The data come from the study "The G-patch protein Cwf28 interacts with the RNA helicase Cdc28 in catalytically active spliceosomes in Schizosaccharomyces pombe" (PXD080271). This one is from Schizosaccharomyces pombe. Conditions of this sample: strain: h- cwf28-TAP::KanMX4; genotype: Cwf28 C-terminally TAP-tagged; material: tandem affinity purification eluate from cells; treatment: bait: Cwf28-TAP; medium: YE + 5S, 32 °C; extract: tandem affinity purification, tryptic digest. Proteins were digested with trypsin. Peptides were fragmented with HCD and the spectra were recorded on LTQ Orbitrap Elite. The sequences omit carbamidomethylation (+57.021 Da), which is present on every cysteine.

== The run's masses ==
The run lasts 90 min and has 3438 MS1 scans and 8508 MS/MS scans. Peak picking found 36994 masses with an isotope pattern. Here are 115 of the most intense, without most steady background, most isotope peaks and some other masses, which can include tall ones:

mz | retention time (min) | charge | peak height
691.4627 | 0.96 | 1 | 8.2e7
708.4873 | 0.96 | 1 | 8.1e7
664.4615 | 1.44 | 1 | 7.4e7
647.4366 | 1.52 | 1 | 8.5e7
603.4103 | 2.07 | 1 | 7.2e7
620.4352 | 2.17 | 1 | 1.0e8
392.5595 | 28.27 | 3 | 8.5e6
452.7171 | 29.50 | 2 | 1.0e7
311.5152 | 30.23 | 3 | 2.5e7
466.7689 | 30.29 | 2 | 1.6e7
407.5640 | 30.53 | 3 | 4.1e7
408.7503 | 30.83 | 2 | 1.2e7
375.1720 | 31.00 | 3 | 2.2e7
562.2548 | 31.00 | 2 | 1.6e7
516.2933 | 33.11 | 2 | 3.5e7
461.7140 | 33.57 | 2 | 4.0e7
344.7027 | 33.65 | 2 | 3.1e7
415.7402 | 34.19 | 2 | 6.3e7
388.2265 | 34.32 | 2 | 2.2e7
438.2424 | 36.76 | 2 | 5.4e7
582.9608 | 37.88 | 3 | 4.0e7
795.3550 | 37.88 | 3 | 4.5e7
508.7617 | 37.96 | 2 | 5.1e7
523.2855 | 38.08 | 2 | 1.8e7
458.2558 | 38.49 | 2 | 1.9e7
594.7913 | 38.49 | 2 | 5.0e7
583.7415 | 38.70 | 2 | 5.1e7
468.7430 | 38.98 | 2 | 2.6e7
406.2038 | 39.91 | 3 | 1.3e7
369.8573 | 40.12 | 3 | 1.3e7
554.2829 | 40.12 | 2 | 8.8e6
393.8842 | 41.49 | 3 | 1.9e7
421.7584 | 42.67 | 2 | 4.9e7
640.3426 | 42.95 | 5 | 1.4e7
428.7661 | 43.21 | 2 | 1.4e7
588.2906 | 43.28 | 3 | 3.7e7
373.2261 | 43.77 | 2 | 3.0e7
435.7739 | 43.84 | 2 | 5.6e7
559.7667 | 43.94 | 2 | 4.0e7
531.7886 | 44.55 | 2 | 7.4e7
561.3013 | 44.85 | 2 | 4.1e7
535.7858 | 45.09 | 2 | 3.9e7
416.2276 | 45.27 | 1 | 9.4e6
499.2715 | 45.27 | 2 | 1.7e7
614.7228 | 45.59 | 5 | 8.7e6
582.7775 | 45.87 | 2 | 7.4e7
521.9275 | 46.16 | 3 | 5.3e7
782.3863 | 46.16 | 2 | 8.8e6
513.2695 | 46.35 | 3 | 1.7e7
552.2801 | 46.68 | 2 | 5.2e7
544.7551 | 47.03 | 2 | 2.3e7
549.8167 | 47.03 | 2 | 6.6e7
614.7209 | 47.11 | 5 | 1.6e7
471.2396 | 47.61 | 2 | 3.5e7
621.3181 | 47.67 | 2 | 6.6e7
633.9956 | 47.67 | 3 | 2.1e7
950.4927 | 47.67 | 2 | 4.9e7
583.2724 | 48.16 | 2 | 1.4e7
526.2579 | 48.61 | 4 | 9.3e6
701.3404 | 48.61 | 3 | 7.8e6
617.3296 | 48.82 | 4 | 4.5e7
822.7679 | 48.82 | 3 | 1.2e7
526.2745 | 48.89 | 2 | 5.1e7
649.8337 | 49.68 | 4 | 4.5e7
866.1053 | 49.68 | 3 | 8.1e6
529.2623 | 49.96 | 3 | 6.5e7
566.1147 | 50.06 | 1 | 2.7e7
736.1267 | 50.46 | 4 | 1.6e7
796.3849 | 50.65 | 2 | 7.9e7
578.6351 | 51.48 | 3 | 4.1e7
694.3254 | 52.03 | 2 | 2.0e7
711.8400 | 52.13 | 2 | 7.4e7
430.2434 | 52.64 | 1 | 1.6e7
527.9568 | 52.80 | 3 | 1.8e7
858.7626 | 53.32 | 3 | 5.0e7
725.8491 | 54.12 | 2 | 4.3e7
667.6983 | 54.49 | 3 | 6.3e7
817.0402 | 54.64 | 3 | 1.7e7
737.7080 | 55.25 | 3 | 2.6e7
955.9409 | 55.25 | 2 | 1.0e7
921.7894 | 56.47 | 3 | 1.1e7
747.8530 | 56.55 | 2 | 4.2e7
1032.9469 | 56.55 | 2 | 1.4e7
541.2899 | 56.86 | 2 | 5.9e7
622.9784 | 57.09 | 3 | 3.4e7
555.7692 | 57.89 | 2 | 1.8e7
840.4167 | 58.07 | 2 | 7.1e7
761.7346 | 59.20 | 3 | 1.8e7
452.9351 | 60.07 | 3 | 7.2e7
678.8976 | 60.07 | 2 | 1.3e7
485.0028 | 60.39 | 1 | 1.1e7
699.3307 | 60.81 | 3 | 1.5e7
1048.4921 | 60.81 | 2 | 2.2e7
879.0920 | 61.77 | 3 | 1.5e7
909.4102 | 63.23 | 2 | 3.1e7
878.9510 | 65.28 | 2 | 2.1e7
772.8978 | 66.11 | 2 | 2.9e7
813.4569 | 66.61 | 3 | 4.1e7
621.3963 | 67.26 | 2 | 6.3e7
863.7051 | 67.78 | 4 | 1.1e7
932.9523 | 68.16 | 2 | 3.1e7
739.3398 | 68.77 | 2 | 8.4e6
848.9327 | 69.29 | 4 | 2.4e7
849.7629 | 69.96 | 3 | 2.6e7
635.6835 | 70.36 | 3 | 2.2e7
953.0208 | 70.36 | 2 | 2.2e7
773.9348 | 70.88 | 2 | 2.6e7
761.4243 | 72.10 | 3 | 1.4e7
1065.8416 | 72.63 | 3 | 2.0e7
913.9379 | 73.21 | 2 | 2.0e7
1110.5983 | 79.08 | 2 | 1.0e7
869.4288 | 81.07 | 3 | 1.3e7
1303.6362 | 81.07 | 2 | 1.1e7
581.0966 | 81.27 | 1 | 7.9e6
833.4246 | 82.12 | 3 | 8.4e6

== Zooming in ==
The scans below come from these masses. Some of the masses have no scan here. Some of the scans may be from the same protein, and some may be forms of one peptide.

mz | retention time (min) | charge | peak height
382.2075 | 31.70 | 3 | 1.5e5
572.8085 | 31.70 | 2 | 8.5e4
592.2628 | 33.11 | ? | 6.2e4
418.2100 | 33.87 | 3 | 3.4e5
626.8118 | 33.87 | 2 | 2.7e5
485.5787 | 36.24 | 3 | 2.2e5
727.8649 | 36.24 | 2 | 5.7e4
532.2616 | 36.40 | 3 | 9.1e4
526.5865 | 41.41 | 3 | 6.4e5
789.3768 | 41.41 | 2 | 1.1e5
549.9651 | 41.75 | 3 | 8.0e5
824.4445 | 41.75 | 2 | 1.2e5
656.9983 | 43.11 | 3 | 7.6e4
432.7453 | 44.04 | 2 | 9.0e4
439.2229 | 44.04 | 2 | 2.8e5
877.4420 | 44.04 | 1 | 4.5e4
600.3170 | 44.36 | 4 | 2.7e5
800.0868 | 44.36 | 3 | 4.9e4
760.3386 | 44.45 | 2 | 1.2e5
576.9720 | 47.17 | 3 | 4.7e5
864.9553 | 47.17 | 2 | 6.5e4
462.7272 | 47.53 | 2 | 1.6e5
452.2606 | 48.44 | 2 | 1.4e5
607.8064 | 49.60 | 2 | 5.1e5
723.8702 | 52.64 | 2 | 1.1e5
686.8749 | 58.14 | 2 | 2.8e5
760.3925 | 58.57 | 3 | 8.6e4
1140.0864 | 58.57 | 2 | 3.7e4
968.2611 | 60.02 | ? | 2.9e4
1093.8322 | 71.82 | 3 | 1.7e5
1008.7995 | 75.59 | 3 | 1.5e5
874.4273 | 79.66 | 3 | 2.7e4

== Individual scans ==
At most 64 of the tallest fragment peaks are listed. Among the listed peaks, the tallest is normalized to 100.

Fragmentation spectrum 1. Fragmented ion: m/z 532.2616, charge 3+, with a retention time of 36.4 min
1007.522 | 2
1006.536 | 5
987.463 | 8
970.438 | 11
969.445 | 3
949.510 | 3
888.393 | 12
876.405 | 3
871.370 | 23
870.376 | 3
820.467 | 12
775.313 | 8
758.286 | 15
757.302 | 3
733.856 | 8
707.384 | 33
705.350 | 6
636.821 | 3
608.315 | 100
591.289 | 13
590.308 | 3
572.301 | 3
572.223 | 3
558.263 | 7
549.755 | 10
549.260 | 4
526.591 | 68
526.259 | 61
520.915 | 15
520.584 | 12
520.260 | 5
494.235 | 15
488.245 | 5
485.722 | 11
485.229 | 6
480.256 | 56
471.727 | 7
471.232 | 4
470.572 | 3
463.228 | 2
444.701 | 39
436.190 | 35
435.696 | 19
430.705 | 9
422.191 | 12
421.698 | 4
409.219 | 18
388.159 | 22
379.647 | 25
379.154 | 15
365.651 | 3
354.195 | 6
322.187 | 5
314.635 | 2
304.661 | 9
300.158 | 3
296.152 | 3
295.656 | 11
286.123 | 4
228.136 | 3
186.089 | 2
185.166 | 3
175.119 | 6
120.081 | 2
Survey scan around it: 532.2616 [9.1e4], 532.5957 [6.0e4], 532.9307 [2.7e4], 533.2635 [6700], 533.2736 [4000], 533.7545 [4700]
Match: QGHEHGELVQASFR
Estimated confidence: secure, 99%
Assignments:
* 608.315 = y5
* 526.591 = prec-NH3 3+
* 526.259 = prec-H2O 3+
* 480.256 = y4
* 444.701 = b8 2+
* 436.190 = b8-NH3 2+
* 707.384 = y6
* 379.647 = b7-NH3 2+
* 871.370 = b8-NH3
* 388.159 = b7 2+
* 435.696 = b8-H2O 2+
* 409.219 = y3
* 758.286 = b7-NH3
* 494.235 = b9 2+
* 379.154 = b7-H2O 2+
* 591.289 = y5-NH3
* 888.393 = b8
* 820.467 = y7
* 295.656 = y5-H2O 2+
* 485.722 = b9-NH3 2+
* 970.438 = b9-NH3
* 549.755 = b10-NH3 2+
* 304.661 = y5 2+
* 775.313 = b7
* 987.463 = b9
* 733.856 = y13 2+
* 558.263 = b10 2+
* 354.195 = y6 2+
* 485.229 = b9-H2O 2+
* 705.350 = y12 2+
* 175.119 = y1
* 1006.536 = y9
* 322.187 = y2
* 549.260 = b10-H2O 2+
* 286.123 = b5-H2O 2+
* 228.136 = internal-VQ
* 969.445 = b9-H2O
* 572.223 = b5-NH3
* 636.821 = y11 2+
* 590.308 = y5-H2O
* 757.302 = b7-H2O
* 300.158 = internal-GEL
* 949.510 = y8
* 572.301 = y10 2+
* 470.572 = y12 3+
* 120.081 = imm. F
* 463.228 = y4-NH3
* 314.635 = b6-H2O 2+
* 186.089 = b2

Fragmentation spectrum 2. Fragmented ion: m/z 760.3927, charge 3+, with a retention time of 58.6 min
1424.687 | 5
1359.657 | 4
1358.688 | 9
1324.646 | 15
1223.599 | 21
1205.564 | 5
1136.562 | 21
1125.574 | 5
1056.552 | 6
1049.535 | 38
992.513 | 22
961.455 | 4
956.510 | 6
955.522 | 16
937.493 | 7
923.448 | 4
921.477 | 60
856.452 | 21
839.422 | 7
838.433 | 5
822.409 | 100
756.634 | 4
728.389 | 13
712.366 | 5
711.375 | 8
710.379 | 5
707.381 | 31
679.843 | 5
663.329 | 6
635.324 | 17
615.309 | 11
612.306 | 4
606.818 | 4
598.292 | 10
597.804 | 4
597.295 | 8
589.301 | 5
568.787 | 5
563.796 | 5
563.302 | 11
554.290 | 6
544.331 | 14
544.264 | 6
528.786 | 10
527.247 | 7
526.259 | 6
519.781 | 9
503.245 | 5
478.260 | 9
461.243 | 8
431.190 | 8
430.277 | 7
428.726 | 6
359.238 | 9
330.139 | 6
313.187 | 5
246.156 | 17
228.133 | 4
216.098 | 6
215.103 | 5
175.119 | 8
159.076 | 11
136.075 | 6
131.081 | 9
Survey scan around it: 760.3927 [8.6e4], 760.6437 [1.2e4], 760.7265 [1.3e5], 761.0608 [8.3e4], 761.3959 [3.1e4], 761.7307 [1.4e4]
Match: SAGNTLALQVTSSGAVDYNAIAR
Estimated confidence: secure, 99%
Assignments:
* 822.409 = y7
* 921.477 = y8
* 1049.535 = y10
* 707.381 = y6
* 992.513 = y9
* 1223.599 = y12
* 1136.562 = y11
* 856.452 = b9
* 246.156 = y2
* 955.522 = b10
* 1324.646 = y13
* 728.389 = b8
* 159.076 = b2
* 615.309 = b7
* 1358.688 = b15
* 131.081 = a2
* 359.238 = y3
* 711.375 = b8-NH3
* 597.295 = b7-H2O
* 461.243 = y8 2+
* 175.119 = y1
* 431.190 = b5
* 839.422 = b9-NH3
* 527.247 = b6-NH3
* 430.277 = y4
* 544.264 = b6
* 216.098 = b3
* 330.139 = b4
* 526.259 = b6-H2O
* 136.075 = imm. Y
* 710.379 = b8-H2O
* 838.433 = b9-H2O
* 568.787 = y11 2+
* 712.366 = y14 2+
* 313.187 = internal-ALQ
* 215.103 = internal-VD
* 1125.574 = b12-H2O
* 228.133 = internal-QV
* 612.306 = y12 2+

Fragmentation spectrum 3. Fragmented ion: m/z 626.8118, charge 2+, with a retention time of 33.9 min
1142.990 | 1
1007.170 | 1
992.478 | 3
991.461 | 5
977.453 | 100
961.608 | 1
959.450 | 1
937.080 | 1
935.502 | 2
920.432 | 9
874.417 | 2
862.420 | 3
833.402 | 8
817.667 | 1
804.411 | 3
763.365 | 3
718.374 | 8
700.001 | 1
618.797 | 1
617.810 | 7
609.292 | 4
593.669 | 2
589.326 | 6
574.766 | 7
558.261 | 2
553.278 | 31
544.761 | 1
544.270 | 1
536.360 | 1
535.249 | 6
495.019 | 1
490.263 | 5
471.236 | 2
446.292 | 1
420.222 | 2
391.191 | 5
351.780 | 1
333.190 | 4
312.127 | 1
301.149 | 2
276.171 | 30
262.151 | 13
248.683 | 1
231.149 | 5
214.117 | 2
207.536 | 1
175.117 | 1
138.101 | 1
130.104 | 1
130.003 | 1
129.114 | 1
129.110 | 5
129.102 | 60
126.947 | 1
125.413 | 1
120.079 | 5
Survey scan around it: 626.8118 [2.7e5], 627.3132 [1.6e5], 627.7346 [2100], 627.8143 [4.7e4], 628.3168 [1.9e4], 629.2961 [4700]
Match: FKGSDEVVESR
Estimated confidence: secure, 99%
Assignments:
* 977.453 = y9
* 553.278 = y10 2+
* 276.171 = b2
* 262.151 = y2
* 920.432 = y8
* 833.402 = y7
* 718.374 = y6
* 617.810 = prec-H2O 2+
* 589.326 = y5
* 535.249 = b5
* 120.079 = imm. F
* 991.461 = b9
* 490.263 = y4
* 391.191 = y3
* 333.190 = b3
* 763.365 = b7
* 862.420 = b8
* 420.222 = b4
* 959.450 = y9-H2O
* 544.761 = y10-NH3 2+
* 544.270 = y10-H2O 2+
* 175.117 = y1
* 129.114 = imm. R

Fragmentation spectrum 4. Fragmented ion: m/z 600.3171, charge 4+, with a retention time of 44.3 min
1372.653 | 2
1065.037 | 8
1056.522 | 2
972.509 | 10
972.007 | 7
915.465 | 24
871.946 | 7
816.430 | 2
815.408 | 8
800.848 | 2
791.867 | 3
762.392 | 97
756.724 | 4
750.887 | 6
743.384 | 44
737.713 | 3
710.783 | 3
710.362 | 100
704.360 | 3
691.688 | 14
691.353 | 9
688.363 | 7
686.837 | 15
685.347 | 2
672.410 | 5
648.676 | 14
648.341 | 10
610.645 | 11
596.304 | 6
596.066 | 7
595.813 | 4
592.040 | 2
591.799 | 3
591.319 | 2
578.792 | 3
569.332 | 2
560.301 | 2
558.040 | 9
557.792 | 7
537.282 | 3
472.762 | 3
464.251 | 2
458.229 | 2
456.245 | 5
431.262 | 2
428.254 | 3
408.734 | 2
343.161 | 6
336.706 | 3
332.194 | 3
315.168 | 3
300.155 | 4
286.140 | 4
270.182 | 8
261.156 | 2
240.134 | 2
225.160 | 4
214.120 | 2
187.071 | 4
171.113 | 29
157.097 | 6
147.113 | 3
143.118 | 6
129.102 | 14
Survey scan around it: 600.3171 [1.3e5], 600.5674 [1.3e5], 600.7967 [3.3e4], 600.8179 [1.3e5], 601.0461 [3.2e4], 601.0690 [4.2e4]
Match: LGVGEISLEKPSDEQKQEVANK
Estimated confidence: secure, 99%
Assignments:
* 710.362 = y19 3+
* 762.392 = y21 3+
* 743.384 = y20 3+
* 171.113 = b2
* 915.465 = y16 2+
* 686.837 = y12 2+
* 129.102 = y1-H2O
* 691.688 = y18 3+ isotope
* 648.676 = y17 3+ isotope
* 610.645 = y16 3+
* 972.509 = y17 2+ isotope
* 648.341 = y17 3+
* 558.040 = y20 4+ isotope
* 691.353 = y18 3+
* 270.182 = b3
* 815.408 = y14 2+
* 1065.037 = y19 2+
* 972.007 = y17 2+
* 557.792 = y20 4+
* 871.946 = y15 2+
* 596.066 = prec-NH3 4+
* 688.363 = y6
* 343.161 = internal-GVGE
* 157.097 = internal-GV
* 143.118 = a2
* 750.887 = y13 2+
* 456.245 = b5
* 595.813 = prec-H2O 4+
* 187.071 = internal-GE
* 286.140 = internal-VGE
* 300.155 = internal-GEI
* 472.762 = y8 2+
* 428.254 = a5
* 537.282 = y9 2+
* 332.194 = y3
* 147.113 = y1
* 315.168 = y3-NH3
* 560.301 = y5
* 464.251 = y8-NH3 2+
* 431.262 = y4
* 408.734 = y7 2+
* 458.229 = y12 3+
* 261.156 = y2
* 1056.522 = y9-NH3
* 214.120 = internal-GVG
* 569.332 = b6

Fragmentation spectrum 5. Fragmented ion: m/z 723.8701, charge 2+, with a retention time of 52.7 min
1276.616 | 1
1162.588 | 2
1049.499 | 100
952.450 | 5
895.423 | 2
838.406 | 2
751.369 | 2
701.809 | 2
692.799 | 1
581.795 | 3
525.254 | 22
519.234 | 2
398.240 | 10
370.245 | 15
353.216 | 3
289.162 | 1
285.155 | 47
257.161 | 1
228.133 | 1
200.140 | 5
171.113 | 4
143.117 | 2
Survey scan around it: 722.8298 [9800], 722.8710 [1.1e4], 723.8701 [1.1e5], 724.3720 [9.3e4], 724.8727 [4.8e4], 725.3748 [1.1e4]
Match: GLNIPGGSGYLENR
Estimated confidence: secure, 99%
Assignments:
* 1049.499 = y10
* 285.155 = b3
* 525.254 = y10 2+
* 370.245 = a4
* 398.240 = b4
* 200.140 = internal-LN-CO
* 952.450 = y9
* 171.113 = b2
* 581.795 = y11 2+
* 143.117 = a2
* 1162.588 = y11
* 751.369 = y6
* 895.423 = y8
* 838.406 = y7
* 228.133 = internal-LN
* 257.161 = a3
* 289.162 = y2
* 1276.616 = y12

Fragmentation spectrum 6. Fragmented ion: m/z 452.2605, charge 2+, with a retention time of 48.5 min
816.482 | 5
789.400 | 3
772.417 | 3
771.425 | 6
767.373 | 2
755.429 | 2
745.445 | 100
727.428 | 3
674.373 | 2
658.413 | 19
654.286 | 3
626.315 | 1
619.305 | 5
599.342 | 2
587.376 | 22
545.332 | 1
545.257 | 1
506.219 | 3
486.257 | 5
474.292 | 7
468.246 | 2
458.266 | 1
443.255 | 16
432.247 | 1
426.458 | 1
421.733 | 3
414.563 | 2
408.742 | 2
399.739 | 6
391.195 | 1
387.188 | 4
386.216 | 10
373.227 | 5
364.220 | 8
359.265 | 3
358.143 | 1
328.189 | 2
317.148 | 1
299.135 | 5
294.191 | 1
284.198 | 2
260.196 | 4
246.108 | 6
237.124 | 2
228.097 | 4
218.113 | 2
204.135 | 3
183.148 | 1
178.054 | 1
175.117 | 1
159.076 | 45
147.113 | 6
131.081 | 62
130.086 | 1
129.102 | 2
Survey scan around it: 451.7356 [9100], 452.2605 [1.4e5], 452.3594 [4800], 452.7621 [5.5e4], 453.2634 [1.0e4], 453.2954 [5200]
Match: SASALDVLK
Estimated confidence: secure, 99%
Assignments:
* 745.445 = y7
* 131.081 = a2
* 159.076 = b2
* 587.376 = y5
* 658.413 = y6
* 443.255 = prec-H2O 2+
* 364.220 = y7-H2O 2+
* 474.292 = y4
* 246.108 = b3
* 147.113 = y1
* 399.739 = y8-H2O 2+
* 816.482 = y8
* 299.135 = b4-H2O
* 373.227 = y7 2+
* 387.188 = internal-SALD
* 228.097 = b3-H2O
* 260.196 = y2
* 359.265 = y3
* 727.428 = y7-H2O
* 129.102 = y1-H2O
* 218.113 = a3
* 408.742 = y8 2+
* 328.189 = internal-LDV
* 294.191 = y5 2+
* 626.315 = b7-H2O
* 317.148 = b4
* 130.086 = y1-NH3
* 545.257 = b6
Looks chimeric with: LGILDESR (2+), giving y1 175.117, b3 284.198, y3 391.195, y4 506.219, y5 619.305

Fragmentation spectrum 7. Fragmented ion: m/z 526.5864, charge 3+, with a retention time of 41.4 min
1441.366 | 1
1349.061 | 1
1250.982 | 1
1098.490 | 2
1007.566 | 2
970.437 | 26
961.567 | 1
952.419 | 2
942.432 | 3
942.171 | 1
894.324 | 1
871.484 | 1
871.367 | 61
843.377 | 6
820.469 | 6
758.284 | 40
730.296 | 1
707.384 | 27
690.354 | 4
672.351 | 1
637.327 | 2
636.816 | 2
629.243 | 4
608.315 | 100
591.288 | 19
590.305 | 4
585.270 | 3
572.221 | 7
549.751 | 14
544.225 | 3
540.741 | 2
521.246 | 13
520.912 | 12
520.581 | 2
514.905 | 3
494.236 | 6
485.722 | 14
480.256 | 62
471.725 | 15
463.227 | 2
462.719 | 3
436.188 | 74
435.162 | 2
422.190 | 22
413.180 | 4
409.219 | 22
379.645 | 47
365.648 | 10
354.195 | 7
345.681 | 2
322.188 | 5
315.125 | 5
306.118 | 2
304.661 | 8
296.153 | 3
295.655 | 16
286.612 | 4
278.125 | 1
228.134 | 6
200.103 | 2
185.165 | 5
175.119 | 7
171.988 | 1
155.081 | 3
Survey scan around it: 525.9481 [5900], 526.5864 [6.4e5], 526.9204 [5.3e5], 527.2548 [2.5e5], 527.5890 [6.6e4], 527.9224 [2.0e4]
Relative to scan 1, the neutral mass is about 17.03 Da lighter. Shared peaks include that scan's y3, y4, y5, y5 2+, y6, y6 2+, y7 and y11 2+. Shifted by that mass, divided by the ion's charge: that scan's b7 to 758.284, b7 2+ to 379.645, b8 to 871.367, b8 2+ to 436.188, b9 to 970.437.
Match: [Gln->pyro-Glu]-QGHEHGELVQASFR
Estimated confidence: secure, 99%
Assignments:
* 608.315 = y5
* 436.188 = b8 2+
* 480.256 = y4
* 871.367 = b8
* 379.645 = b7 2+
* 758.284 = b7
* 707.384 = y6
* 970.437 = b9
* 409.219 = y3
* 591.288 = y5-NH3
* 295.655 = y5-H2O 2+
* 549.751 = b10 2+
* 485.722 = b9 2+
* 521.246 = prec-NH3 3+ isotope
* 520.912 = prec-NH3 3+
* 304.661 = y5 2+
* 354.195 = y6 2+
* 175.119 = y1
* 572.221 = b5
* 820.469 = y7
* 228.134 = internal-VQ
* 843.377 = a8
* 322.188 = y2
* 315.125 = b6 2+
* 286.612 = b5 2+
* 590.305 = y5-H2O
* 629.243 = b6
* 690.354 = y6-NH3
* 544.225 = a5
* 585.270 = b11 2+
* 435.162 = b4
* 520.581 = prec-H2O 3+
* 540.741 = b10-H2O 2+
* 463.227 = y4-NH3
* 952.419 = b9-H2O
* 306.118 = b3
* 1098.490 = b10
* 345.681 = y6-NH3 2+
* 200.103 = internal-QA
* 636.816 = y11 2+
* 278.125 = a3

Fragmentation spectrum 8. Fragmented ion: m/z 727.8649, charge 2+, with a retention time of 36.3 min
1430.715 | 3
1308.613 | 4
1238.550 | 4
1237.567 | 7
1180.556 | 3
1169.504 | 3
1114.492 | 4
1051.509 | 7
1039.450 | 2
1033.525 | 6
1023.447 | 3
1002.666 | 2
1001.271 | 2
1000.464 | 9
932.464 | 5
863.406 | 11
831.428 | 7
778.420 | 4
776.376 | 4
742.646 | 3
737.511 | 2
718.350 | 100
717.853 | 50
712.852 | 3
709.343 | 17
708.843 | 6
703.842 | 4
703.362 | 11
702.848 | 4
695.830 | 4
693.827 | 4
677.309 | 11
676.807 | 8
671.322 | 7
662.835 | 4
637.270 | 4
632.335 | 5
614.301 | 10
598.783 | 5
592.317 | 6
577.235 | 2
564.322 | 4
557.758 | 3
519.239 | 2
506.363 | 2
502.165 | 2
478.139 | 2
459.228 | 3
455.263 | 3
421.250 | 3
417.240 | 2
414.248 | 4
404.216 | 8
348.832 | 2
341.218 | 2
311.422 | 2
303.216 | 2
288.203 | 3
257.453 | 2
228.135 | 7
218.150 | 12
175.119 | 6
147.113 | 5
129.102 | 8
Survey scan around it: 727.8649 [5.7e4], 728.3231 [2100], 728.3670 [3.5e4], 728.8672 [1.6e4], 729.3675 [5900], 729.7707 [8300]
Match: LNLNHSVTGDGEAK
Estimated confidence: secure, 99%
Assignments:
* 218.150 = y2
* 677.309 = y7
* 863.406 = y9
* 614.301 = y12 2+
* 1000.464 = y10
* 404.216 = y4
* 129.102 = y1-H2O
* 671.322 = y13 2+
* 228.135 = b2
* 1237.567 = b12
* 1051.509 = b10
* 592.317 = b5
* 147.113 = y1
* 776.376 = y8
* 778.420 = b7
* 1308.613 = b13
* 564.322 = a5
* 455.263 = b4
* 557.758 = y11 2+
* 341.218 = b3
* 519.239 = y5

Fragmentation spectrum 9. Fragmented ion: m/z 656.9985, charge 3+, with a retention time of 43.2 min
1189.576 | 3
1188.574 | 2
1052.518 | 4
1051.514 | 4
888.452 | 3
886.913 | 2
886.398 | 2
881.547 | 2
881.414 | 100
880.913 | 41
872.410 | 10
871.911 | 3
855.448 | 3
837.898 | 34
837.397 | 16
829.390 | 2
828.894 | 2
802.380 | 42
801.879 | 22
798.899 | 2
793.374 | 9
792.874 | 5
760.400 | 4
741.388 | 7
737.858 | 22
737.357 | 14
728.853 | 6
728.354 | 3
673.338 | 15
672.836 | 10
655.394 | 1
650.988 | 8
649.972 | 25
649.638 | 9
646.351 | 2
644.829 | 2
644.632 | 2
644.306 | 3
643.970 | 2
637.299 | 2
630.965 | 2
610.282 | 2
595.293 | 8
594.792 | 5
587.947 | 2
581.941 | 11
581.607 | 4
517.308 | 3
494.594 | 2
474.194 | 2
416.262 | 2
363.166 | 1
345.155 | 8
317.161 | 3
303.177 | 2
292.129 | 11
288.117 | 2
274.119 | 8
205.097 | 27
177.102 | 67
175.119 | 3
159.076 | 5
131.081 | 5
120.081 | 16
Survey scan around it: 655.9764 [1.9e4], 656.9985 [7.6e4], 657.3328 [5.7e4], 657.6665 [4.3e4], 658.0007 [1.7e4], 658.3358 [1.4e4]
Match: QMLDPEISTANNPSAKPR
Estimated confidence: favoured, 65%
Also possible: another sequence or form (outside chance, 35%)
Assignments:
* 650.988 = prec-H2O 3+
* 741.388 = y14 2+
* 175.119 = y1
* 855.448 = y16 2+
* 798.899 = y15 2+
* 655.394 = y6

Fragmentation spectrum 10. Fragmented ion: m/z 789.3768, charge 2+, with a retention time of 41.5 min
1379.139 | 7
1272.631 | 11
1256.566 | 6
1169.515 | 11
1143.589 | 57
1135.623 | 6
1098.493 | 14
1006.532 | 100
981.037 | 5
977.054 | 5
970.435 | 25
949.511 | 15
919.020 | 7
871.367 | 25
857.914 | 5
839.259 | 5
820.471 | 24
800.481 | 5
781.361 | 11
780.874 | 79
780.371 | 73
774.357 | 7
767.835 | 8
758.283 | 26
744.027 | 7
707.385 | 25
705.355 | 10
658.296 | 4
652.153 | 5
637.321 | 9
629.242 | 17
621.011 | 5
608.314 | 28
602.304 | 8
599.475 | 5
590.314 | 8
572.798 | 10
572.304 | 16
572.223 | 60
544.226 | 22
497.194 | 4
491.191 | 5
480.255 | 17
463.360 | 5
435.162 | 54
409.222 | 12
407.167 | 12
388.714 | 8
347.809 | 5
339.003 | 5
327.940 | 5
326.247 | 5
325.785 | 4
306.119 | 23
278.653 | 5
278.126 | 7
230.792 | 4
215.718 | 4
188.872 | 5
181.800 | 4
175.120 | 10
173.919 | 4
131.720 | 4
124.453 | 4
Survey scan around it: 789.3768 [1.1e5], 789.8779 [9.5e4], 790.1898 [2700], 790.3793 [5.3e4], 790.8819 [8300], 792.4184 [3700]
The same neutral mass as scan 7, in a different charge state and at about the same time. The peaks in common include scan 7's b9, b10, y1, y3, y4, y5, y6 and y7.
Match: [Gln->pyro-Glu]-QGHEHGELVQASFR
Estimated confidence: secure, 99%
Assignments:
* 1006.532 = y9
* 780.874 = prec-H2O 2+ isotope
* 780.371 = prec-H2O 2+
* 572.223 = b5
* 1143.589 = y10
* 435.162 = b4
* 608.314 = y5
* 758.283 = b7
* 707.385 = y6
* 970.435 = b9
* 871.367 = b8
* 820.471 = y7
* 306.119 = b3
* 544.226 = a5
* 480.255 = y4
* 629.242 = b6
* 572.304 = y10 2+
* 949.511 = y8
* 1098.493 = b10
* 409.222 = y3
* 407.167 = a4
* 1272.631 = y11
* 175.120 = y1
* 705.355 = y12 2+
* 278.126 = a3
* 1256.566 = b12

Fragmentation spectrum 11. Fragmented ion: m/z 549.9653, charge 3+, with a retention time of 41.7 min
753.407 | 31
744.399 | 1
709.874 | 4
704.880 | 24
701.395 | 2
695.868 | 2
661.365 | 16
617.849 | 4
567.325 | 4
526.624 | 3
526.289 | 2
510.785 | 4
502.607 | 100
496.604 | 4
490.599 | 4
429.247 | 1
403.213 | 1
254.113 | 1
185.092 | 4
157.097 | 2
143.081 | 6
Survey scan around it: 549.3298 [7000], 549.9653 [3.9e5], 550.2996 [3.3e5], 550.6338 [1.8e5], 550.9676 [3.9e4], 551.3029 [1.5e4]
Match: AAPSSTLYRPGATLSR
Estimated confidence: secure, 99%
Assignments:
* 502.607 = y14 3+
* 753.407 = y14 2+
* 704.880 = y13 2+
* 661.365 = y12 2+
* 143.081 = b2
* 617.849 = y11 2+
* 510.785 = y9 2+
* 567.325 = y10 2+
* 185.092 = internal-PS
* 526.624 = y15 3+ isotope
* 157.097 = internal-PS-CO
* 526.289 = y15 3+
* 701.395 = y7
* 744.399 = y14-H2O 2+
* 429.247 = y8 2+

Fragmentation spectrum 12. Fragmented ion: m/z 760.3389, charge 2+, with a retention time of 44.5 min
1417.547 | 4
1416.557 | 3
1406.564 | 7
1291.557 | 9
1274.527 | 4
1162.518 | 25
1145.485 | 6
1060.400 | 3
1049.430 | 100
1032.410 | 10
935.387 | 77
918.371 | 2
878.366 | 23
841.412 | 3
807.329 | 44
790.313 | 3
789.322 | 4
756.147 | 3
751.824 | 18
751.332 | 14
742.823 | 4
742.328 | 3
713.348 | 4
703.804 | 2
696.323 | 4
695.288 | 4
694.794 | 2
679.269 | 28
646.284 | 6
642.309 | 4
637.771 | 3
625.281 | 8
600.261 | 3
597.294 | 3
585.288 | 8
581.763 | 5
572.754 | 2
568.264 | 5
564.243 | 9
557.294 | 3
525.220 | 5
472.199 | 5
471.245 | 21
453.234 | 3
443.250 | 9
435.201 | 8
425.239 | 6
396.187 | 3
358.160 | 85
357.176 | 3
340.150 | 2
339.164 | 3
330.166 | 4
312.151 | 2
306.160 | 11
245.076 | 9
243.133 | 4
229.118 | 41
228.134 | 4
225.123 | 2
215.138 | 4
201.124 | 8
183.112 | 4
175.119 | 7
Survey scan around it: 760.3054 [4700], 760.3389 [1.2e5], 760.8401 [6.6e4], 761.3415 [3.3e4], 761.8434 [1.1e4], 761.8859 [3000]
Match: LDELNGAQDEEMR
Estimated confidence: secure, 99%
Assignments:
* 1049.430 = y9
* 358.160 = b3
* 935.387 = y8
* 807.329 = y6
* 229.118 = b2
* 679.269 = y5
* 1162.518 = y10
* 878.366 = y7
* 471.245 = b4
* 751.824 = prec-NH3 2+
* 751.332 = prec-H2O 2+
* 306.160 = y2
* 1032.410 = y9-NH3
* 443.250 = a4
* 1291.557 = y11
* 564.243 = y4
* 245.076 = internal-DE
* 585.288 = b5
* 435.201 = y3
* 625.281 = b6-NH3
* 201.124 = a2
* 175.119 = y1
* 1145.485 = y10-NH3
* 646.284 = y11 2+
* 581.763 = y10 2+
* 525.220 = y9 2+
* 568.264 = b5-NH3
* 789.322 = y6-H2O
* 713.348 = b7
* 215.138 = internal-EL-CO
* 695.288 = y12-NH3 2+
* 228.134 = internal-LN
* 1274.527 = y11-NH3
* 243.133 = internal-EL
* 696.323 = b7-NH3
* 642.309 = b6
* 330.166 = a3
* 357.176 = internal-ELN
* 453.234 = b4-H2O
* 841.412 = b8
* 637.771 = y11-NH3 2+
* 339.164 = internal-ELN-H2O
* 557.294 = a5
* 340.150 = b3-H2O
* 694.794 = y12-H2O 2+
* 225.123 = internal-EL-H2O
* 572.754 = y10-H2O 2+

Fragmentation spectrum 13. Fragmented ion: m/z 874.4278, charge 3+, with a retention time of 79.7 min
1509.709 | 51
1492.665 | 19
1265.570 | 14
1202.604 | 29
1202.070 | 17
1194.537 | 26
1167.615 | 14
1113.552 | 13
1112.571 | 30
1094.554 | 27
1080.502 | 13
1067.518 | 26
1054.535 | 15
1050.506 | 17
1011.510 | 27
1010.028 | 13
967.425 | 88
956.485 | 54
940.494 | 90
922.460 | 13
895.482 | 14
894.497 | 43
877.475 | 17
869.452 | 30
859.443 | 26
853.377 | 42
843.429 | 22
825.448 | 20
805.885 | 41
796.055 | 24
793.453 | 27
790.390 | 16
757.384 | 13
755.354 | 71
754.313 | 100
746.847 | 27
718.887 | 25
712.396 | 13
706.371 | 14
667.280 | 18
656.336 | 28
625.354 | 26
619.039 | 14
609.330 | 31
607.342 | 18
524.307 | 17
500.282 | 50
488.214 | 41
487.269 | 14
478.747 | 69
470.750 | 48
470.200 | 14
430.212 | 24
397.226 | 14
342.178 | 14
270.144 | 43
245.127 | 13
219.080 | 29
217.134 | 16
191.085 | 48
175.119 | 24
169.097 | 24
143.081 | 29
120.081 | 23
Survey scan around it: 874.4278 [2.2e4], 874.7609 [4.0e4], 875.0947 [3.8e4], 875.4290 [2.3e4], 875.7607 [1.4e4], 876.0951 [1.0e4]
Match: SMPATPLELATPFANLNVSS[Phospho]PLDR
Estimated confidence: secure, 98%
Assignments:
* 754.313 = y6
* 940.494 = b9
* 967.425 = y8
* 755.354 = y13 2+
* 1509.709 = y13
* 500.282 = y4
* 191.085 = a2
* 270.144 = internal-PAT
* 853.377 = y7
* 805.885 = y14 2+
* 488.214 = b5
* 869.452 = y8-H3PO4
* 1112.571 = b11
* 219.080 = b2
* 656.336 = y6-H3PO4
* 1094.554 = b11-H2O
* 746.847 = y13-NH3 2+
* 1011.510 = b10
* 1067.518 = y19 2+
* 1194.537 = y10
* 625.354 = internal-PLELAT
* 169.097 = internal-PA
* 175.119 = y1
* 120.081 = imm. F
* 1492.665 = y13-NH3
* 667.280 = y5
* 524.307 = internal-PLELA
* 217.134 = internal-PF-CO
* 470.200 = b5-H2O
* 1167.615 = y11-H3PO4
* 342.178 = internal-NLN
* 706.371 = y13-H3PO4 2+
* 1265.570 = y11
* 922.460 = b9-H2O
* 245.127 = internal-PF
* 1080.502 = y9

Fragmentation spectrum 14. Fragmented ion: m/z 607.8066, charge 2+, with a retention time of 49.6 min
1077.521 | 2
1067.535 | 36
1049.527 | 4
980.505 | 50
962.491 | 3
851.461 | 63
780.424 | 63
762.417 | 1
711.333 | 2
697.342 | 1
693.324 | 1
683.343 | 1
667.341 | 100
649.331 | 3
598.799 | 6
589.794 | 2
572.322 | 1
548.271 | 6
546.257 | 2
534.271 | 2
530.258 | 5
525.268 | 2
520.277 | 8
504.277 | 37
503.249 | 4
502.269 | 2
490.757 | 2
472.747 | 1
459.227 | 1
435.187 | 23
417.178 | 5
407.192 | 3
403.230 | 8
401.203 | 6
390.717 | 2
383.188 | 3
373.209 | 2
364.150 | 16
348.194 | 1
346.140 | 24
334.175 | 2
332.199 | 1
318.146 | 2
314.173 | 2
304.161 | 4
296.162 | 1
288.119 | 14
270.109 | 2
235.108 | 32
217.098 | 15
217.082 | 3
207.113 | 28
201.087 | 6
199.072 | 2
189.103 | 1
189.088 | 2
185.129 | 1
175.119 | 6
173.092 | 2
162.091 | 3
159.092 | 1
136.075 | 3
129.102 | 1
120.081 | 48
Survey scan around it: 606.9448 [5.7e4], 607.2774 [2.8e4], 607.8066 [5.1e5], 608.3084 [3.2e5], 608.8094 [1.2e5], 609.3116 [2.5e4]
Match: FSEALYTVER
Estimated confidence: secure, 99%
Assignments:
* 667.341 = y5
* 851.461 = y7
* 780.424 = y6
* 980.505 = y8
* 120.081 = imm. F
* 504.277 = y4
* 1067.535 = y9
* 235.108 = b2
* 207.113 = a2
* 346.140 = b3-H2O
* 435.187 = b4
* 364.150 = b3
* 217.098 = b2-H2O
* 288.119 = internal-SEA
* 403.230 = y3
* 520.277 = a5
* 175.119 = y1
* 201.087 = internal-EA
* 401.203 = internal-SEAL
* 548.271 = b5
* 598.799 = prec-H2O 2+
* 417.178 = b4-H2O
* 530.258 = b5-H2O
* 1049.527 = y9-H2O
* 304.161 = y2
* 962.491 = y8-H2O
* 136.075 = imm. Y
* 217.082 = internal-SE
* 407.192 = a4
* 649.331 = y5-H2O
* 199.072 = internal-SE-H2O
* 314.173 = internal-EAL
* 173.092 = internal-EA-CO
* 525.268 = y9-H2O 2+
* 390.717 = y6 2+
* 534.271 = y9 2+
* 189.088 = internal-SE-CO
* 270.109 = internal-SEA-H2O
* 711.333 = b6
* 490.757 = y8 2+
* 334.175 = y5 2+
* 693.324 = b6-H2O
* 296.162 = internal-EAL-H2O
* 683.343 = a6
* 348.194 = internal-ALY
* 762.417 = y6-H2O
* 185.129 = internal-AL

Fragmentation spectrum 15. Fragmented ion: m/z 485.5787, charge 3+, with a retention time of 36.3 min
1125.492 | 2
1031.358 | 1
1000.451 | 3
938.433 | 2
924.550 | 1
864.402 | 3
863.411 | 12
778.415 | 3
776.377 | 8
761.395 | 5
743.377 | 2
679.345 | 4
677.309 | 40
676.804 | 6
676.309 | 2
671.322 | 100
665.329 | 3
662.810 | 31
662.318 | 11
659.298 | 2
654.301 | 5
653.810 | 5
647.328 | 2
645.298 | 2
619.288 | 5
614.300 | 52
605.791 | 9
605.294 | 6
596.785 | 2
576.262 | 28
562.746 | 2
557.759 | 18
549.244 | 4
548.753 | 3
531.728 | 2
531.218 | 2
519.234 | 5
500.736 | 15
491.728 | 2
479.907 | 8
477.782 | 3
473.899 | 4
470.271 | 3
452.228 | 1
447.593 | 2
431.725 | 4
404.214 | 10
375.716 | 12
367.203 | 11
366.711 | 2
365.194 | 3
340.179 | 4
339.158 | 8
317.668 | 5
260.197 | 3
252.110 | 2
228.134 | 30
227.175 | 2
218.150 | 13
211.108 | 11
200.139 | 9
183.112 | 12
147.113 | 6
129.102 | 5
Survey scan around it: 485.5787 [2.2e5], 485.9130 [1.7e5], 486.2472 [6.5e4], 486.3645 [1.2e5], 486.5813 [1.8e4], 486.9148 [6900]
The same neutral mass as scan 8, in a different charge state and at about the same time. Shared peaks include scan 8's y4, y5, y7, y8, y9, y11 2+, y12 2+ and y13 2+.
Match: LNLNHSVTGDGEAK
Estimated confidence: secure, 99%
Assignments:
* 671.322 = y13 2+
* 614.300 = y12 2+
* 677.309 = y7
* 662.810 = y13-NH3 2+
* 228.134 = b2
* 576.262 = y6
* 557.759 = y11 2+
* 500.736 = y10 2+
* 218.150 = y2
* 863.411 = y9
* 662.318 = b6-NH3
* 211.108 = b2-NH3
* 404.214 = y4
* 605.791 = y12-NH3 2+
* 200.139 = a2
* 339.158 = y7 2+
* 479.907 = prec-NH3 3+
* 776.377 = y8
* 147.113 = y1
* 605.294 = y12-H2O 2+
* 519.234 = y5
* 619.288 = b12 2+
* 761.395 = b7-NH3
* 129.102 = y1-H2O
* 549.244 = y11-NH3 2+
* 340.179 = b6 2+
* 679.345 = b6
* 431.725 = b8-NH3 2+
* 365.194 = internal-LNH
* 778.415 = b7
* 548.753 = y11-H2O 2+
* 252.110 = internal-NH
* 659.298 = y7-H2O
* 491.728 = y10-H2O 2+
* 452.228 = internal-LNHS

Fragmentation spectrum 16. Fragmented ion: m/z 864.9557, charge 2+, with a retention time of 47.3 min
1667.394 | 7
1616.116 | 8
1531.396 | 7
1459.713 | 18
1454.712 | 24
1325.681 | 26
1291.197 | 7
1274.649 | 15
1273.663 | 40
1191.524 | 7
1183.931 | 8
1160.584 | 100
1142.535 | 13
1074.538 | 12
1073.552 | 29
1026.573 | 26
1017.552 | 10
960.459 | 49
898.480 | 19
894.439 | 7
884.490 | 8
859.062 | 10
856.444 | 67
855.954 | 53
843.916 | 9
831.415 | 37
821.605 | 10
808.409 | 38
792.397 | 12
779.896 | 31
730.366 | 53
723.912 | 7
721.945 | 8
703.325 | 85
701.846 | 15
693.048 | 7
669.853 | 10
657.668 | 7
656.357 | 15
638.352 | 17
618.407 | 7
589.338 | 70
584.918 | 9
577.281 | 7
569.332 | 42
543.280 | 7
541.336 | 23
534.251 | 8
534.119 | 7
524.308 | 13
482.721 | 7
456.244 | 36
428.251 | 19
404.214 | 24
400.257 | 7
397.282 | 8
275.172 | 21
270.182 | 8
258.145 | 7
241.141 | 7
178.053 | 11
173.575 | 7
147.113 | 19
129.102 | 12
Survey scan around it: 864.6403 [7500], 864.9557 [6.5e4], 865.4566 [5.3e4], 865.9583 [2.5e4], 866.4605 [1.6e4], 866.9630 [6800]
Compared with scan 4, this peptide measures about 669.34 Da lighter. Shared peaks include that scan's b3, b5, b6 and y1. Moved by the same mass, divided by the ion's charge: that scan's y19 2+ to 730.366 (y13 2+ here).
Match: LGVGEISLEKPSDEQK
Estimated confidence: secure, 99%
Assignments:
* 1160.584 = y10
* 703.325 = y6
* 856.444 = prec-NH3 2+
* 855.954 = prec-H2O 2+
* 730.366 = y13 2+
* 960.459 = y8
* 569.332 = b6
* 1273.663 = y11
* 808.409 = y15 2+
* 831.415 = y7
* 456.244 = b5
* 779.896 = y14 2+
* 1073.552 = y9
* 1325.681 = b13
* 1026.573 = b10
* 1454.712 = b14
* 404.214 = y3
* 541.336 = a6
* 275.172 = y2
* 147.113 = y1
* 428.251 = a5
* 898.480 = b9
* 1459.713 = y13
* 638.352 = b7-H2O
* 656.357 = b7
* 701.846 = y12 2+
* 129.102 = y1-H2O
* 270.182 = b3
* 258.145 = y2-NH3

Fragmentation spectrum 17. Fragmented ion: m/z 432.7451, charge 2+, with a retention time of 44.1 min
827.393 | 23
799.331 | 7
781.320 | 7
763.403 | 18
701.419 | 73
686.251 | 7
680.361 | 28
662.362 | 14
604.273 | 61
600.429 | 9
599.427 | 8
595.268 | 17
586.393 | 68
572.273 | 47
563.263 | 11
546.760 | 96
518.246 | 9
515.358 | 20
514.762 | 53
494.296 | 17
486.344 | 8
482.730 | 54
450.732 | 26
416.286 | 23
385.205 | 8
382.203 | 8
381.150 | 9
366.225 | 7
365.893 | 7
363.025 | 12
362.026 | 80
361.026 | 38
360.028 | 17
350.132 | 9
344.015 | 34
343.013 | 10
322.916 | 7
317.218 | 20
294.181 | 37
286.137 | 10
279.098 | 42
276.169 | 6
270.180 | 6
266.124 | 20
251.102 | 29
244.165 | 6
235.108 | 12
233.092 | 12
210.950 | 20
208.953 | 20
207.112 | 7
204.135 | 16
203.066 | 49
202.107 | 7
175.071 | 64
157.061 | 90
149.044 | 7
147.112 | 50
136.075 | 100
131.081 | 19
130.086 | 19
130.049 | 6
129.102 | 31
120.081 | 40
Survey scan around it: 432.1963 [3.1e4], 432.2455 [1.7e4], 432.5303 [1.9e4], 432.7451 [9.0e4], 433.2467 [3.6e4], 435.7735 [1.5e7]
Match: YDAVVLGK
Estimated confidence: secure, 99%
Assignments:
* 136.075 = imm. Y
* 701.419 = y7
* 586.393 = y6
* 147.112 = y1
* 279.098 = b2
* 129.102 = y1-H2O
* 251.102 = a2
* 416.286 = y4
* 317.218 = y3
* 515.358 = y5
* 130.086 = y1-NH3
* 204.135 = y2
* 286.137 = internal-DAV
* 350.132 = b3
* 385.205 = internal-DAVV
* 270.180 = internal-AVV

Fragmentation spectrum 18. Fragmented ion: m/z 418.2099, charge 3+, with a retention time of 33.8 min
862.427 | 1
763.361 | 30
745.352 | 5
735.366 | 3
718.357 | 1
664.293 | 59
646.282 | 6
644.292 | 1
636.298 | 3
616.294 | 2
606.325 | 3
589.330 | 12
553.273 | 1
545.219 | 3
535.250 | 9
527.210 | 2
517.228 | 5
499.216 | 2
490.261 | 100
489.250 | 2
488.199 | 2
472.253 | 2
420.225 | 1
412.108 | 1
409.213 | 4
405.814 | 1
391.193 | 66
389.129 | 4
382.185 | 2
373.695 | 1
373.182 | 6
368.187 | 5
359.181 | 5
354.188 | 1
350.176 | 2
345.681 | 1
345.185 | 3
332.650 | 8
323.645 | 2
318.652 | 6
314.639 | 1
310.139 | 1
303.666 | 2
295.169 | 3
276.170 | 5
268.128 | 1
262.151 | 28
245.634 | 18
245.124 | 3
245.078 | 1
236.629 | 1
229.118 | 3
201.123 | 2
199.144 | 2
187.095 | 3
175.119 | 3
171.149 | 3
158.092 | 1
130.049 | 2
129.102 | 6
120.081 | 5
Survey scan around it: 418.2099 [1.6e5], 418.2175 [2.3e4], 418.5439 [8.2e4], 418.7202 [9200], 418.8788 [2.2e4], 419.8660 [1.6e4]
The same neutral mass as scan 3, at another charge and at about the same time. Shared peaks include scan 3's b7, b8, y1, y2, y3, y4, y5 and y10 2+.
Match: FKGSDEVVESR
Estimated confidence: secure, 99%
Assignments:
* 490.261 = y4
* 391.193 = y3
* 664.293 = b6
* 763.361 = b7
* 262.151 = y2
* 245.634 = y4 2+
* 589.330 = y5
* 535.250 = b5
* 332.650 = b6 2+
* 646.282 = b6-H2O
* 373.182 = y3-H2O
* 745.352 = b7-H2O
* 276.170 = b2
* 120.081 = imm. F
* 389.129 = internal-GSDE
* 175.119 = y1
* 295.169 = y5 2+
* 187.095 = y3-H2O 2+
* 171.149 = internal-VV-CO
* 229.118 = internal-EV
* 735.366 = a7
* 245.124 = y2-NH3
* 636.298 = a6
* 201.123 = internal-EV-CO
* 472.253 = y4-H2O
* 323.645 = b6-H2O 2+
* 199.144 = internal-VV
* 382.185 = b7 2+
* 245.078 = internal-DE
* 553.273 = y10 2+
* 158.092 = y1-NH3
* 420.225 = b4
* 862.427 = b8
* 268.128 = b5 2+
* 236.629 = y4-H2O 2+

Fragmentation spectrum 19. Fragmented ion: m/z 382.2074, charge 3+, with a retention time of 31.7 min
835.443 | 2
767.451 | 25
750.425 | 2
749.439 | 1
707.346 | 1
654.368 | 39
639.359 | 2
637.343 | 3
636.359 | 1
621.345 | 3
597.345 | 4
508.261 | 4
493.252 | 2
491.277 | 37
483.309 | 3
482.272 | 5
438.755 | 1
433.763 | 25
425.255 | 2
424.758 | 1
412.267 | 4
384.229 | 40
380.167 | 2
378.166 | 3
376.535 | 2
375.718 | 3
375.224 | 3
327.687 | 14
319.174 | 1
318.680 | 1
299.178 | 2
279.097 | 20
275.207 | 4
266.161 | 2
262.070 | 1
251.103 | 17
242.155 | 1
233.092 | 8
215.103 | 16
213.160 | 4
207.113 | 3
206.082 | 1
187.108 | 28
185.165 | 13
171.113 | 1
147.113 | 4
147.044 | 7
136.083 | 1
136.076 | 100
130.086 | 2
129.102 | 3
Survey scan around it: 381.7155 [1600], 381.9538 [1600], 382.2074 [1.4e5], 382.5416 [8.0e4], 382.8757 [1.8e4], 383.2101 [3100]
Match: YDVLGNAHKK
Estimated confidence: secure, 99%
Assignments:
* 136.076 = imm. Y
* 384.229 = y7 2+
* 654.368 = y6
* 491.277 = y9 2+
* 187.108 = internal-DV-CO
* 767.451 = y7
* 433.763 = y8 2+
* 279.097 = b2
* 251.103 = a2
* 215.103 = internal-DV
* 327.687 = y6 2+
* 185.165 = internal-VL-CO
* 482.272 = y9-H2O 2+
* 213.160 = internal-VL
* 147.113 = y1
* 412.267 = y3
* 597.345 = y5
* 275.207 = y2
* 637.343 = y6-NH3
* 375.718 = y7-NH3 2+
* 129.102 = y1-H2O
* 378.166 = b3
* 380.167 = internal-GNAH
* 266.161 = internal-HK
* 376.535 = prec-NH3 3+
* 130.086 = y1-NH3
* 750.425 = y7-NH3
* 425.255 = y8-NH3 2+
* 299.178 = y5 2+
* 319.174 = y6-NH3 2+
* 171.113 = internal-LG
* 242.155 = y4 2+

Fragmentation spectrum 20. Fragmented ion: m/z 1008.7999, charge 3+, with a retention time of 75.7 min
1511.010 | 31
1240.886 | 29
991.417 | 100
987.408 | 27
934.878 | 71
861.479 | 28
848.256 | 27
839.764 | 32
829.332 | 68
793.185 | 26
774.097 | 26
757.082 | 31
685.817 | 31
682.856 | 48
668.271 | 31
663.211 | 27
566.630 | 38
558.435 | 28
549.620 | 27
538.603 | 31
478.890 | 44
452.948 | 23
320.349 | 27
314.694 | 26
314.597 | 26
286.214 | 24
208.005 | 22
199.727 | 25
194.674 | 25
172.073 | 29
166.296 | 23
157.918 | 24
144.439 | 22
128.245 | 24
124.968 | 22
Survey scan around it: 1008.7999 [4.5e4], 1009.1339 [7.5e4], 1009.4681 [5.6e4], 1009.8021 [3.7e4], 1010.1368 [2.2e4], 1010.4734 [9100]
Match: ALLSEELSSILPNPDFDDEEEDYVER
Estimated confidence: uncertain, 60%
Also possible: another sequence or form (uncertain, 40%)
Assignments:
* 991.417 = y16 2+
* 934.878 = y15 2+
* 829.332 = y13 2+

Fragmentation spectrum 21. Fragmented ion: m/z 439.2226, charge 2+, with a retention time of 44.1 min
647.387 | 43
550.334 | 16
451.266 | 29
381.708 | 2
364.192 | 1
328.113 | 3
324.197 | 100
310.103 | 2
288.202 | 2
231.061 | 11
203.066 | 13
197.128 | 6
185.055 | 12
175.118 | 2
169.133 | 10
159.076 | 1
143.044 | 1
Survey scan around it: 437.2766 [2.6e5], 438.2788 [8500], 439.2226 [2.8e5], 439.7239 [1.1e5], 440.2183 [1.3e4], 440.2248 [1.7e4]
Match: DDPVYIR
Estimated confidence: secure, 99%
Assignments:
* 324.197 = y5 2+
* 647.387 = y5
* 451.266 = y3
* 550.334 = y4
* 203.066 = a2
* 231.061 = b2
* 169.133 = internal-PV-CO
* 197.128 = internal-PV
* 328.113 = b3
* 175.118 = y1
* 288.202 = y2
* 381.708 = y6 2+
* 310.103 = b3-H2O

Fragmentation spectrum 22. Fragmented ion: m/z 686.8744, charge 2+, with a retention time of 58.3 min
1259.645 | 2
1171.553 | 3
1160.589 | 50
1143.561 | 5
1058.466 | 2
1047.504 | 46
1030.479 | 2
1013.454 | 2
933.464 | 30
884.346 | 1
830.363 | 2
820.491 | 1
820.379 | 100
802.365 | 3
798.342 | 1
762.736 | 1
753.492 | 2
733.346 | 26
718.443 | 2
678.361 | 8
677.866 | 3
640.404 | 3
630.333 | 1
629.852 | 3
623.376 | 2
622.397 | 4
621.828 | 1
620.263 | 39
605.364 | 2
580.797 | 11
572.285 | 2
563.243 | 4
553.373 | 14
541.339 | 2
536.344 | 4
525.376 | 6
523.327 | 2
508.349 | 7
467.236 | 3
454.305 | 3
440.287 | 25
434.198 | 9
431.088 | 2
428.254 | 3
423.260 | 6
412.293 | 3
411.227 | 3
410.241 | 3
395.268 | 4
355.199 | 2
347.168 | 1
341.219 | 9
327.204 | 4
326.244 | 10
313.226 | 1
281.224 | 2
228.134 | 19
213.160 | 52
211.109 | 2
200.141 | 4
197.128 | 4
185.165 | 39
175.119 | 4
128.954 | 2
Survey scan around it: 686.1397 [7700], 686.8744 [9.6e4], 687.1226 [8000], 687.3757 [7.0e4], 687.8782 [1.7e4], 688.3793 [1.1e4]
Match: LVLNISLGESGDR
Estimated confidence: secure, 99%
Assignments:
* 820.379 = y8
* 213.160 = b2
* 1160.589 = y11
* 1047.504 = y10
* 620.263 = y6
* 185.165 = a2
* 933.464 = y9
* 733.346 = y7
* 440.287 = b4
* 228.134 = internal-LN
* 553.373 = b5
* 580.797 = y11 2+
* 326.244 = b3
* 434.198 = y4
* 341.219 = internal-LNI
* 678.361 = prec-NH3 2+
* 525.376 = a5
* 423.260 = b4-NH3
* 1143.561 = y11-NH3
* 536.344 = b5-NH3
* 175.119 = y1
* 327.204 = internal-VLN
* 200.141 = internal-LN-CO
* 563.243 = y5
* 622.397 = b6-H2O
* 802.365 = y8-H2O
* 412.293 = a4
* 428.254 = internal-LNIS
* 640.404 = b6
* 467.236 = y9 2+
* 677.866 = prec-H2O 2+
* 623.376 = b6-NH3
* 1030.479 = y10-NH3
* 753.492 = b7
* 572.285 = y11-NH3 2+
* 630.333 = y12 2+
* 347.168 = y3

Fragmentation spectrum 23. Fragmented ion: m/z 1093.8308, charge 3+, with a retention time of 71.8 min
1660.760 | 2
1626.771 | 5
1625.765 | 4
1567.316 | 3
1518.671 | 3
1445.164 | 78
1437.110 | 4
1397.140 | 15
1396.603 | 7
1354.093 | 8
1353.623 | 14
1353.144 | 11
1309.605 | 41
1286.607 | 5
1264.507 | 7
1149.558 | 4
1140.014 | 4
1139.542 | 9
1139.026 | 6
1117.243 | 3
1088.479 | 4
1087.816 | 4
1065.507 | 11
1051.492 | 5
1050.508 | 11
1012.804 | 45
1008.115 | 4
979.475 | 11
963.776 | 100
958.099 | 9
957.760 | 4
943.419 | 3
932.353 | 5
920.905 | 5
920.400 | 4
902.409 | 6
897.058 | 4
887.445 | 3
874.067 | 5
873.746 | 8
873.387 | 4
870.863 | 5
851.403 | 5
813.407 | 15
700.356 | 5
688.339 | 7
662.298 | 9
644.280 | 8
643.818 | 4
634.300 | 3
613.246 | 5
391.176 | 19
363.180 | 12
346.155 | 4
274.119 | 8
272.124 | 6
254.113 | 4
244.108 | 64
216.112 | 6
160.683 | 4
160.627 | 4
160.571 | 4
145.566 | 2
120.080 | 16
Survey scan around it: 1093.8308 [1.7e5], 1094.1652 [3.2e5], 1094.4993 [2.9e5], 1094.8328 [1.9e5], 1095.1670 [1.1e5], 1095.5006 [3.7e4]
Match: GWFPSSPEDFGDGGAFPEIHVAQYPLDMGR
Estimated confidence: secure, 99%
Assignments:
* 963.776 = y27 3+
* 1445.164 = y27 2+
* 244.108 = b2
* 1012.804 = y28 3+
* 1309.605 = y24 2+
* 391.176 = b3
* 120.080 = imm. F
* 813.407 = y14 2+
* 363.180 = y3
* 1353.144 = y25 2+
* 1065.507 = y20 2+
* 979.475 = y8
* 1050.508 = y9
* 662.298 = b6
* 644.280 = b6-H2O
* 688.339 = y6
* 216.112 = a2
* 1139.026 = y21 2+
* 272.124 = internal-PSS
* 613.246 = internal-PSSPED
* 851.403 = y7
* 1286.607 = y11
* 700.356 = y12 2+
* 254.113 = internal-PSS-H2O
* 346.155 = y3-NH3
* 1149.558 = y10
* 1087.816 = prec-H2O 3+
* 643.818 = y11 2+
* 1518.671 = y28 2+
* 634.300 = a6

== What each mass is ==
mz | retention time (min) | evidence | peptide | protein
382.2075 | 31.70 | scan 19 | YDVLGNAHKK | prp45
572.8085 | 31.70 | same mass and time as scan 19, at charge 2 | YDVLGNAHKK | prp45
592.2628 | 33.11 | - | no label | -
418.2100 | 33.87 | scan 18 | FKGSDEVVESR | prp45
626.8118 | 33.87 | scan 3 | FKGSDEVVESR | prp45
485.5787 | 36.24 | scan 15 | LNLNHSVTGDGEAK | cip2
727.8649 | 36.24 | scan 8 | LNLNHSVTGDGEAK | cip2
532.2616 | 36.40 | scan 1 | QGHEHGELVQASFR | prp45
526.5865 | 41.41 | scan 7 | [Gln->pyro-Glu]-QGHEHGELVQASFR | prp45
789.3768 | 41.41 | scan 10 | [Gln->pyro-Glu]-QGHEHGELVQASFR | prp45
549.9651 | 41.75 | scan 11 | AAPSSTLYRPGATLSR | prp45
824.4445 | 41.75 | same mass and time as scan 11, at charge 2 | AAPSSTLYRPGATLSR | prp45
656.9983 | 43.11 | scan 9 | QMLDPEISTANNPSAKPR (uncertain) | cip2, if the peptide is right
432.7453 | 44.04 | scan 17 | YDAVVLGK | rpl1101
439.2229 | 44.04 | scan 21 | DDPVYIR | prp45
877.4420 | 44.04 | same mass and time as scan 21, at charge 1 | DDPVYIR | prp45
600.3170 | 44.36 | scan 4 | LGVGEISLEKPSDEQKQEVANK | prp45
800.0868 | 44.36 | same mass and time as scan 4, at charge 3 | LGVGEISLEKPSDEQKQEVANK | prp45
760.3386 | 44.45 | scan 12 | LDELNGAQDEEMR | cip2
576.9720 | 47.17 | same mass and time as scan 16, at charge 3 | LGVGEISLEKPSDEQK | prp45
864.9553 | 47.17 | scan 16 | LGVGEISLEKPSDEQK | prp45
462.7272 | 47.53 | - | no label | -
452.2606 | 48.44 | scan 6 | SASALDVLK | cip2
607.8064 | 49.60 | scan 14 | FSEALYTVER | prp45
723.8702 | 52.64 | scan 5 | GLNIPGGSGYLENR | cip2
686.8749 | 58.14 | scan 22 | LVLNISLGESGDR | rpl1101
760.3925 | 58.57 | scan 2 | SAGNTLALQVTSSGAVDYNAIAR | prp45
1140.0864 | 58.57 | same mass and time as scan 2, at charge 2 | SAGNTLALQVTSSGAVDYNAIAR | prp45
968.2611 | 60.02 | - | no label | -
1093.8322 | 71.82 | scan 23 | GWFPSSPEDFGDGGAFPEIHVAQYPLDMGR | prp45
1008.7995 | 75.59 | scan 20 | ALLSEELSSILPNPDFDDEEEDYVER (uncertain) | prp45, if the peptide is right
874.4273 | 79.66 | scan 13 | SMPATPLELATPFANLNVSS[Phospho]PLDR | cip2

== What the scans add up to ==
- Scans 1, 2, 3, 4, 7, 10, 11, 14, 16, 18, 19, 21 and 23: 10 peptides of Pre-mRNA-processing protein 45 (prp45, Q09882). These scans cover residues 51-80, 86-122, 131-152, 179-185, 291-300, 477-492 and 509-529 of its 557 residues. Scan 20 may belong here too.
- Scans 5, 6, 8, 12, 13 and 15: 5 peptides of RNA-binding post-transcriptional regulator cip2 (cip2, Q09868). These scans cover residues 50-76, 161-169, 399-412 and 516-539 of its 576 residues. Scan 9 may belong here too.
- Scans 17 and 22: 2 peptides of Large ribosomal subunit protein uL5A (rpl1101, P0CT77). These scans cover residues 17-29 and 167-174 of its 174 residues.